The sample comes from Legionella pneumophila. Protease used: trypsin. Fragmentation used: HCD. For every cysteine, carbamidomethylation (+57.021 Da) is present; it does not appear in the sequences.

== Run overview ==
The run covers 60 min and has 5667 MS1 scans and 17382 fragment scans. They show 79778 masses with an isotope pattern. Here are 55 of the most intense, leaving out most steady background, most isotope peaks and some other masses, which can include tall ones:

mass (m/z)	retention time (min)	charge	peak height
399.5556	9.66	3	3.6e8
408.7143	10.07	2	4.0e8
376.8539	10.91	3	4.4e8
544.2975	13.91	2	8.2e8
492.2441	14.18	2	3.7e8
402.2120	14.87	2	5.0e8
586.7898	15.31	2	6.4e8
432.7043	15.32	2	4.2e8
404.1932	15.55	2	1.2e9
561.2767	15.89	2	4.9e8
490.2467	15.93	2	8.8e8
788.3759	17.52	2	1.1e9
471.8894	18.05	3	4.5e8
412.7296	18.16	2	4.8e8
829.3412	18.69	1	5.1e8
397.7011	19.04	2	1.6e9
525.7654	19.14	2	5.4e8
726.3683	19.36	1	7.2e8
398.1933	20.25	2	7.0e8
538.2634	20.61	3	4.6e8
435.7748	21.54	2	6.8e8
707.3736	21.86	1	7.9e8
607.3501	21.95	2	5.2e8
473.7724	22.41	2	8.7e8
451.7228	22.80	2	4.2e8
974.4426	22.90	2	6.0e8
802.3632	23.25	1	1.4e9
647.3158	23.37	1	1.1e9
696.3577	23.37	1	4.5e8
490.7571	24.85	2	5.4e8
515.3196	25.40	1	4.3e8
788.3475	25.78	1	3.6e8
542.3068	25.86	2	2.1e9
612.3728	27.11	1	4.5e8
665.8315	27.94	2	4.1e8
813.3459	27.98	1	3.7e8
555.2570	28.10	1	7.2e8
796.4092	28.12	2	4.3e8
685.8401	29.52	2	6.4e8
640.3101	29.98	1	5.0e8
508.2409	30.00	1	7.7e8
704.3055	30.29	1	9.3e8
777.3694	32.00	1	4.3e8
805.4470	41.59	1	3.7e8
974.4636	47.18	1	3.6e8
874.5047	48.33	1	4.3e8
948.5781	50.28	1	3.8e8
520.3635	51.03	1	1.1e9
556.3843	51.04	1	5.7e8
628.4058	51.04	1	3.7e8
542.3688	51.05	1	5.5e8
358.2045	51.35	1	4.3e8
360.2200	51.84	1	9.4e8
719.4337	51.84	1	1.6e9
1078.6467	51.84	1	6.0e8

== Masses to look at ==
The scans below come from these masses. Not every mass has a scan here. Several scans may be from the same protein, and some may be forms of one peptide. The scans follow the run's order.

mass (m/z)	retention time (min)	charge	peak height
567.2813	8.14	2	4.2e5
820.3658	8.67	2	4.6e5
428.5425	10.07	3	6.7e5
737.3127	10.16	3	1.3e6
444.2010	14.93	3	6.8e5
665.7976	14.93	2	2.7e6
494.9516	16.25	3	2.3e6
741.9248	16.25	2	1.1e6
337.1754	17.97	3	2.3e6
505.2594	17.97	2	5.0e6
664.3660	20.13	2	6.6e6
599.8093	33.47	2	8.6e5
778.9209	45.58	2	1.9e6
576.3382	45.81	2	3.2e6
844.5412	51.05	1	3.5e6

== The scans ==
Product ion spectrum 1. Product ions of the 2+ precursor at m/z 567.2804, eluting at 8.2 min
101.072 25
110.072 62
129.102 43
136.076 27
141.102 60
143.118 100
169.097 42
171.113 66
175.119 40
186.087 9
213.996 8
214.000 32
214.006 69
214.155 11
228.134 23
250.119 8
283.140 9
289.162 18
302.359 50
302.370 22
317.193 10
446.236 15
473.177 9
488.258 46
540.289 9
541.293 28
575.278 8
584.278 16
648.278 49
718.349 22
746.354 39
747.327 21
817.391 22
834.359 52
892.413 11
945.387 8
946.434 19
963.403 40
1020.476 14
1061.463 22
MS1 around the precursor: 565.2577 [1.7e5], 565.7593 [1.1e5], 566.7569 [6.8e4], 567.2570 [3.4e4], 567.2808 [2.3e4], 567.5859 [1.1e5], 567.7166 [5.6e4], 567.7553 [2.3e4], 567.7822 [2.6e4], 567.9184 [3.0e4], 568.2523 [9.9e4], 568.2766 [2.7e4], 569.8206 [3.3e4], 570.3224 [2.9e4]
Putative peptide: LGGSTAENQTR
P(correct): 0.99
From: Type II secretion system protein L (lspL, A0A378K954)
Peak identities: 101.072 is imm. Q | 143.118 is a2 | 171.113 is b2 | 175.119 is y1 | 228.134 is b3 | 718.349 is y6 | 1020.476 is y10

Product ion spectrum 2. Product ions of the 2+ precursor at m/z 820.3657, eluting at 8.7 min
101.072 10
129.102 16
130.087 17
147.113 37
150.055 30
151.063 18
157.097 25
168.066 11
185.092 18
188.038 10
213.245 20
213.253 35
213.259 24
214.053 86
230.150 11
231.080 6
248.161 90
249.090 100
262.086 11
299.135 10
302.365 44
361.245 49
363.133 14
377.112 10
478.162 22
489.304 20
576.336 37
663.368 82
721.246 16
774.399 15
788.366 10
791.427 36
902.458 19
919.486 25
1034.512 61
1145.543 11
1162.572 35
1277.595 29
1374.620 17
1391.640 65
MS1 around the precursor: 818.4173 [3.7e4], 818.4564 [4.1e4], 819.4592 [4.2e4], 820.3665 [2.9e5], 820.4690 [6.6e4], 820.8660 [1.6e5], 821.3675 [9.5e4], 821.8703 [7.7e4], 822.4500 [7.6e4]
Putative peptide: TM[+15.9949]NDQDQQSSQITK
P(correct): 0.99
From: RNA polymerase sigma factor RpoD (rpoD, A0A2S6F425)
Peak identities: 101.072 is imm. Q | 129.102 is y1-H2O | 130.087 is y1-NH3 | 147.113 is y1 | 185.092 is b2-CH4SO | 230.150 is y2-H2O | 231.080 is b2-H2O | 248.161 is y2 | 249.090 is b2 | 262.086 is internal M[+15.9949]N | 299.135 is b3-CH4SO | 361.245 is y3 | 363.133 is b3 | 377.112 is internal M[+15.9949]ND | 478.162 is b4 | 489.304 is y4 | 576.336 is y5 | 663.368 is y6 | 721.246 is b6 | 774.399 is y7-NH3 | 788.366 is p-CH4SO 2+ | 791.427 is y7 | 902.458 is y8-NH3 | 919.486 is y8 | 1034.512 is y9 | 1145.543 is y10-NH3 | 1162.572 is y10 | 1277.595 is y11 | 1374.620 is y12-NH3 | 1391.640 is y12

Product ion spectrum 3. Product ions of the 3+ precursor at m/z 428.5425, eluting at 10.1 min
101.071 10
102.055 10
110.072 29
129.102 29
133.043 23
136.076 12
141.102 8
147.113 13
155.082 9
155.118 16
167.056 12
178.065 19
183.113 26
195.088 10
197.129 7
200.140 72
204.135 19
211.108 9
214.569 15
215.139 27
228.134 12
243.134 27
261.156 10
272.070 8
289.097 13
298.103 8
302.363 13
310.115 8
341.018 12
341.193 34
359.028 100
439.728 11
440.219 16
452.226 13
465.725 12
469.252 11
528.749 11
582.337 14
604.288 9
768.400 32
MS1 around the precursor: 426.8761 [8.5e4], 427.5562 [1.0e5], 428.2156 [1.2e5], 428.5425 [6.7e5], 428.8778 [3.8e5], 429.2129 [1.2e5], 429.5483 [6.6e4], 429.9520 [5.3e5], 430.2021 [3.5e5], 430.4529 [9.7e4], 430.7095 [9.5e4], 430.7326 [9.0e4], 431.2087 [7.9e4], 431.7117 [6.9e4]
Putative peptide: NLCQGEIQHGK
P(correct): 0.99
From: Type II secretion system protein L (lspL, A0A378K954)
Peak identities: 101.071 is imm. Q | 102.055 is imm. E | 110.072 is imm. H | 129.102 is y1-H2O | 133.043 is imm. C(cam) | 147.113 is y1 | 200.140 is a2 | 204.135 is y2 | 211.108 is b2-NH3 | 228.134 is b2 | 341.193 is y3 | 439.728 is y8-H2O 2+ | 440.219 is y8-NH3 2+ | 452.226 is y4-NH3 | 469.252 is y4 | 528.749 is y9 2+ | 582.337 is y5 | 768.400 is y7

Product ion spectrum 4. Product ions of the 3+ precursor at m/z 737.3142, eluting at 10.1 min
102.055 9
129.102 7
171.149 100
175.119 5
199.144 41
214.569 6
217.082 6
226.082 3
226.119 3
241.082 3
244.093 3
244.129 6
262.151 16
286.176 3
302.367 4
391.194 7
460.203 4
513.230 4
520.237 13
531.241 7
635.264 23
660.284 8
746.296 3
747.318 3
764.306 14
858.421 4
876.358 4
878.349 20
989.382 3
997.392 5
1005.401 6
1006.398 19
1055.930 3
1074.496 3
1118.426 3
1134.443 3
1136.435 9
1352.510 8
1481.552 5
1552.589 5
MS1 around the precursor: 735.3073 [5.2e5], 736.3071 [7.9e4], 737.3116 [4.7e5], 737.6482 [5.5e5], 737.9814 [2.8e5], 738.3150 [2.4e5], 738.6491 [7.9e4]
Putative peptide: VVSEDKAESEEENEDEESR
P(correct): 0.99
From: Uncharacterized protein (JBJ86_02550, A0AAN5PFF7)
Peak identities: 102.055 is imm. E | 171.149 is a2 | 175.119 is y1 | 199.144 is b2 | 217.082 is internal SE | 226.082 is internal EN-H2O | 244.093 is internal EN | 244.129 is internal DK | 262.151 is y2 | 286.176 is b3 | 391.194 is y3 | 460.203 is internal SEDK | 520.237 is y4 | 635.264 is y5 | 746.296 is y6-H2O | 764.306 is y6 | 858.421 is b8 | 878.349 is y7 | 989.382 is y8-H2O | 997.392 is y17-H2O 2+ | 1006.398 is y17 2+ | 1055.930 is y18 2+ | 1074.496 is b10 | 1118.426 is y9-H2O | 1136.435 is y9 | 1352.510 is y11 | 1481.552 is y12 | 1552.589 is y13

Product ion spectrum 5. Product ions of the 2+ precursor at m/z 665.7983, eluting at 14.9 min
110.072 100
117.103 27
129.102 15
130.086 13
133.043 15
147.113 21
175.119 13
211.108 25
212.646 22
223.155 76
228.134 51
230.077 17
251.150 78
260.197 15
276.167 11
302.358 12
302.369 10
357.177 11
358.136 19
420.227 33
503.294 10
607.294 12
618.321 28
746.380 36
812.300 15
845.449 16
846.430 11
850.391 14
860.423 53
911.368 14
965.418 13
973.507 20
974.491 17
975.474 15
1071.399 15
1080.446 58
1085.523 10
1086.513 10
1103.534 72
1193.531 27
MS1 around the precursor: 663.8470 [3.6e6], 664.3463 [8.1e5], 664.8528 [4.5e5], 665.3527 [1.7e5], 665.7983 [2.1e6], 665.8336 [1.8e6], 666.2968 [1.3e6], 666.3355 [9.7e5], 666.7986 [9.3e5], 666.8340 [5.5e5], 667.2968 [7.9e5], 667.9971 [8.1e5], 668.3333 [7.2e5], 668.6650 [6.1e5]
Putative peptide: HLDDNGCVCLK
P(correct): 0.99
From: Type II secretion system protein L (lspL, A0A378K954)
Peak identities: 110.072 is imm. H | 129.102 is y1-H2O | 130.086 is y1-NH3 | 133.043 is imm. C(cam) | 147.113 is y1 | 223.155 is a2 | 230.077 is internal DN | 251.150 is b2 | 260.197 is y2 | 420.227 is y3 | 812.300 is b7 | 850.391 is y7 | 911.368 is b8 | 965.418 is y8 | 1071.399 is b9 | 1080.446 is y9 | 1193.531 is y10

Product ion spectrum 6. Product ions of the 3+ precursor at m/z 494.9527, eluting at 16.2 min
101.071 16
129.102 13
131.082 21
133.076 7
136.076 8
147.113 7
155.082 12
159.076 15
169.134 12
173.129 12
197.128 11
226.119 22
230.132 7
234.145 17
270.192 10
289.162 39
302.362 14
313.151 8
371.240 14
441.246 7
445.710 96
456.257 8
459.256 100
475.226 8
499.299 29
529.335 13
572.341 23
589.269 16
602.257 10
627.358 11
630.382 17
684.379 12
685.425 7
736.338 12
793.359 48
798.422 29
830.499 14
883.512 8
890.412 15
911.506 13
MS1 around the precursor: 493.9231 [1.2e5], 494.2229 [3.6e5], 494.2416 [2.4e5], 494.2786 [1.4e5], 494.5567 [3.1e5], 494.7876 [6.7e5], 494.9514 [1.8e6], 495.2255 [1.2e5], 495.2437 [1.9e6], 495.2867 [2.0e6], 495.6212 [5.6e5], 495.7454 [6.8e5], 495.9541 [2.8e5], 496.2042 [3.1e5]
Putative peptide: RITQQGNLLPQSK
P(correct): 0.99
From: Outer membrane protein assembly factor BamE (I8Y58_001268, A0AAN5R4S1)
Peak identities: 101.071 is imm. Q | 129.102 is y1-H2O | 147.113 is y1 | 230.132 is y4 2+ | 234.145 is y2 | 270.192 is b2 | 313.151 is internal PQS | 371.240 is b3 | 441.246 is y4-H2O | 456.257 is b8 2+ | 459.256 is y4 | 499.299 is b4 | 572.341 is y5 | 627.358 is b5 | 684.379 is b6 | 685.425 is y6 | 798.422 is b7 | 883.512 is a8 | 911.506 is b8

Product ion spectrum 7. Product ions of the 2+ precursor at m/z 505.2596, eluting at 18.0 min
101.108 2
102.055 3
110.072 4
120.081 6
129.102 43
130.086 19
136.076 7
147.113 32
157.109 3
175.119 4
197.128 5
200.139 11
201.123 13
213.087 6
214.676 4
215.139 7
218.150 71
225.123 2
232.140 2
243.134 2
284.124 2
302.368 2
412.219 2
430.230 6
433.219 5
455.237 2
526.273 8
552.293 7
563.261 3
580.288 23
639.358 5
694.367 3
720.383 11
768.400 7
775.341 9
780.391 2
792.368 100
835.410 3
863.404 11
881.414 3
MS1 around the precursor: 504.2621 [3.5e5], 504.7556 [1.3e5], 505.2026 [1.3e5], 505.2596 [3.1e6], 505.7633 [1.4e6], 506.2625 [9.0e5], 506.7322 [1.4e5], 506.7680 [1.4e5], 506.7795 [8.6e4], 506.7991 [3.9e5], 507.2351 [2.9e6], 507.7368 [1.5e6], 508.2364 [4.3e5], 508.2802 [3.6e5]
Putative peptide: REFFPDAK
P(correct): 0.98
From: Type II secretion system protein L (lspL, A0A378K954)
Peak identities: 101.108 is imm. K | 102.055 is imm. E | 120.081 is imm. F | 129.102 is y1-H2O | 130.086 is y1-NH3 | 147.113 is y1 | 200.139 is y2-H2O | 201.123 is y2-NH3 | 213.087 is internal PD | 218.150 is y2 | 284.124 is internal PDA | 412.219 is y4-H2O | 430.230 is y4 | 433.219 is b3 | 552.293 is a4 | 563.261 is b4-NH3 | 580.288 is b4 | 775.341 is b6-NH3 | 792.368 is b6 | 835.410 is a7 | 863.404 is b7

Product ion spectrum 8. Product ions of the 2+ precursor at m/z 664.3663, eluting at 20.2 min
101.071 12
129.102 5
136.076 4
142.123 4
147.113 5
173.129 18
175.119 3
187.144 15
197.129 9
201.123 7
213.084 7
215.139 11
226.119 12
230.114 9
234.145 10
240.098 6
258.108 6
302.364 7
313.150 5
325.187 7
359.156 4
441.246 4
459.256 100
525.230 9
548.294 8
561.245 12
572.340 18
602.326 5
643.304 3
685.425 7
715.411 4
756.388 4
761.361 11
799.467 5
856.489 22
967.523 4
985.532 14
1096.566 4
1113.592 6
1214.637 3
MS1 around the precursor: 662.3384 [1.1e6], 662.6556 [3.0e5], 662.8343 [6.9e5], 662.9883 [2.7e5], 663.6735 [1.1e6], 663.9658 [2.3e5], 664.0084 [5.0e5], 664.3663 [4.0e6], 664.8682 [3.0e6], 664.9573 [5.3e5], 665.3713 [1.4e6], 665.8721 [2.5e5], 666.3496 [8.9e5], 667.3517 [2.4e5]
Against scan 6, this peptide measures about 155.12 Da lighter. Shared peaks include scan 6's y1, y2, y4, y5 and y6. Moved by the same mass: that scan's b7 to 643.304 (b6 here), b8 to 756.388 (b7 here).
Putative peptide: ITQQ[+0.9840]GNLLPQSK
P(correct): 0.99
From: Outer membrane protein assembly factor BamE (I8Y58_001268, A0AAN5R4S1)
Peak identities: 101.071 is imm. Q | 129.102 is y1-H2O | 147.113 is y1 | 187.144 is a2 | 197.129 is b2-H2O | 215.139 is b2 | 226.119 is internal PQ | 230.114 is internal TQ | 234.145 is y2 | 258.108 is internal QQ[+0.9840] | 313.150 is internal PQS | 325.187 is b3-H2O | 359.156 is internal TQQ[+0.9840] | 441.246 is y4-H2O | 459.256 is y4 | 548.294 is y10-H2O 2+ | 572.340 is y5 | 643.304 is b6 | 685.425 is y6 | 756.388 is b7 | 799.467 is y7 | 856.489 is y8 | 967.523 is y9-H2O | 985.532 is y9 | 1096.566 is y10-NH3 | 1113.592 is y10 | 1214.637 is y11

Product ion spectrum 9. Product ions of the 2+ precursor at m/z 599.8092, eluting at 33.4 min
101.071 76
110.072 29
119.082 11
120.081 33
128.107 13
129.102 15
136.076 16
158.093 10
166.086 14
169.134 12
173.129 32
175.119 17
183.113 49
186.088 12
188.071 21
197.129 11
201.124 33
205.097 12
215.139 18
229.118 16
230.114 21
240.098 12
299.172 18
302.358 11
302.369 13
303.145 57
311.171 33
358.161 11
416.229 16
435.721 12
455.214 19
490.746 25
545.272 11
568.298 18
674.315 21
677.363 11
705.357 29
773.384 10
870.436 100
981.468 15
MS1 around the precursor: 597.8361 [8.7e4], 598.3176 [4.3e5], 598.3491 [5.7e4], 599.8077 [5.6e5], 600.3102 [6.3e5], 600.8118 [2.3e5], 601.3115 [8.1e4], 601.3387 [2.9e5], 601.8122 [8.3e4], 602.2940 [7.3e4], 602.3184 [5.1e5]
Putative peptide: VTQPVEELHF
P(correct): 0.99
From: Type II secretion system protein L (lspL, A0A378K954)
Peak identities: 101.071 is imm. Q | 110.072 is imm. H | 120.081 is imm. F | 166.086 is y1 | 169.134 is internal PV-CO | 173.129 is a2 | 183.113 is b2-H2O | 197.129 is internal PV | 201.124 is b2 | 229.118 is internal VE | 230.114 is internal TQ | 303.145 is y2 | 311.171 is b3-H2O | 358.161 is internal VEE | 416.229 is y3 | 435.721 is y7 2+ | 455.214 is internal PVEE | 490.746 is y8-H2O 2+ | 545.272 is y4 | 568.298 is internal PVEEL | 674.315 is y5 | 705.357 is internal PVEELH | 773.384 is y6 | 870.436 is y7 | 981.468 is y8-NH3

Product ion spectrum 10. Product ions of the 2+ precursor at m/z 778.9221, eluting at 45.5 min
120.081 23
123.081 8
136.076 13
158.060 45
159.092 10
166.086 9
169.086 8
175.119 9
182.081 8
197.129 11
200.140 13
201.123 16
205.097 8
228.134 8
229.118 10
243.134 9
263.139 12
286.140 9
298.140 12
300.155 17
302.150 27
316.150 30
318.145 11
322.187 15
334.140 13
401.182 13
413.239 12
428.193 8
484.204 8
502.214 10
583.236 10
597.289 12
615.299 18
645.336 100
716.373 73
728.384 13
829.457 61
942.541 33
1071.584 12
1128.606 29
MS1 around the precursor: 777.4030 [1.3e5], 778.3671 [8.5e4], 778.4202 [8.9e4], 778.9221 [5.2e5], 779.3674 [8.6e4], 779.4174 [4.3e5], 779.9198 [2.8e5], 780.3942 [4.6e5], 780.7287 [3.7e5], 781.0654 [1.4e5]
Putative peptide: ISDLGELIAPPEFR
P(correct): 0.99
From: Type II secretion system protein L (lspL, A0A378K954)
Peak identities: 120.081 is imm. F | 175.119 is y1 | 201.123 is b2 | 229.118 is internal DL | 243.134 is internal EL | 286.140 is internal DLG | 298.140 is b3-H2O | 300.155 is internal LGE | 316.150 is b3 | 322.187 is y2 | 413.239 is internal LGEL | 597.289 is b6-H2O | 615.299 is b6 | 645.336 is y5 | 716.373 is y6 | 728.384 is b7 | 829.457 is y7 | 942.541 is y8 | 1071.584 is y9 | 1128.606 is y10

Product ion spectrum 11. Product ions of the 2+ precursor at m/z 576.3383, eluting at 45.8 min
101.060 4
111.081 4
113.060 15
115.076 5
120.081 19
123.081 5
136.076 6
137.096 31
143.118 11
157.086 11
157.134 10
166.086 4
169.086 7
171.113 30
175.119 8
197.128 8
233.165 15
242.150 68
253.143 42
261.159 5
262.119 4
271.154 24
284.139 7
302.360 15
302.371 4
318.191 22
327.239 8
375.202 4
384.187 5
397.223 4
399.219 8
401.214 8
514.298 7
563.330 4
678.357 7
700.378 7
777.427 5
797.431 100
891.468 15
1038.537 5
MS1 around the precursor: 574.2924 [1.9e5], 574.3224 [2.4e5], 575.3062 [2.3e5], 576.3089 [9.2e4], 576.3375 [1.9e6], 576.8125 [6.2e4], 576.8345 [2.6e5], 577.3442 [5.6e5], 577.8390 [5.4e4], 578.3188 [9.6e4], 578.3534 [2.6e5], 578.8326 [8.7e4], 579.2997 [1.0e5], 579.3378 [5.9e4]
Putative peptide: GLALPWLPER
P(correct): 0.45
Close rivals: GLAIPWLPER 0.45
From: Type II secretion system protein L (lspL, A0A378K954)
Peak identities (first sequence): 143.118 is a2 | 171.113 is b2 | 175.119 is y1 | 242.150 is b3 | 284.139 is internal PW | 384.187 is y3-NH3 | 397.223 is internal LPW | 399.219 is y6 2+ | 401.214 is y3 | 514.298 is y4 | 700.378 is y5 | 797.431 is y6

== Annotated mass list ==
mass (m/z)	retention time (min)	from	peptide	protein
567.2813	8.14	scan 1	LGGSTAENQTR	lspL
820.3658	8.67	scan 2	TM[+15.9949]NDQDQQSSQITK	rpoD
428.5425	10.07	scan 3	NLCQGEIQHGK	lspL
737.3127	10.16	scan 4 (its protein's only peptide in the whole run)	VVSEDKAESEEENEDEESR	Uncharacterized protein (A0AAN5PFF7) (rests on one peptide)
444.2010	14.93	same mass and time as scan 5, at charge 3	HLDDNGCVCLK	lspL
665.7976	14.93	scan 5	HLDDNGCVCLK	lspL
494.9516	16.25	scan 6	RITQQGNLLPQSK	Outer membrane protein assembly factor BamE (A0AAN5R4S1)
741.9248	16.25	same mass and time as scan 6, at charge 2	RITQQGNLLPQSK	Outer membrane protein assembly factor BamE (A0AAN5R4S1)
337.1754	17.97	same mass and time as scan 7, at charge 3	REFFPDAK	lspL
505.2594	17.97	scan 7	REFFPDAK	lspL
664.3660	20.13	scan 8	ITQQ[+0.9840]GNLLPQSK	Outer membrane protein assembly factor BamE (A0AAN5R4S1)
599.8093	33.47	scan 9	VTQPVEELHF	lspL
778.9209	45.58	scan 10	ISDLGELIAPPEFR	lspL
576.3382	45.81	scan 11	GLALPWLPER (I or L uncertain)	lspL
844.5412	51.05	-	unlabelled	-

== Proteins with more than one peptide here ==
- Scans 1, 3, 5, 7, 9, 10 and 11: 7 peptides of Type II secretion system protein L (lspL, A0A378K954). These scans cover residues 10-34, 61-70, 84-93, 215-225, 275-282 and 295-305 of its 379 residues.
- Scans 6 and 8: 2 peptides of Outer membrane protein assembly factor BamE (I8Y58_001268, A0AAN5R4S1). These scans cover residues 37-49 of its 114 residues.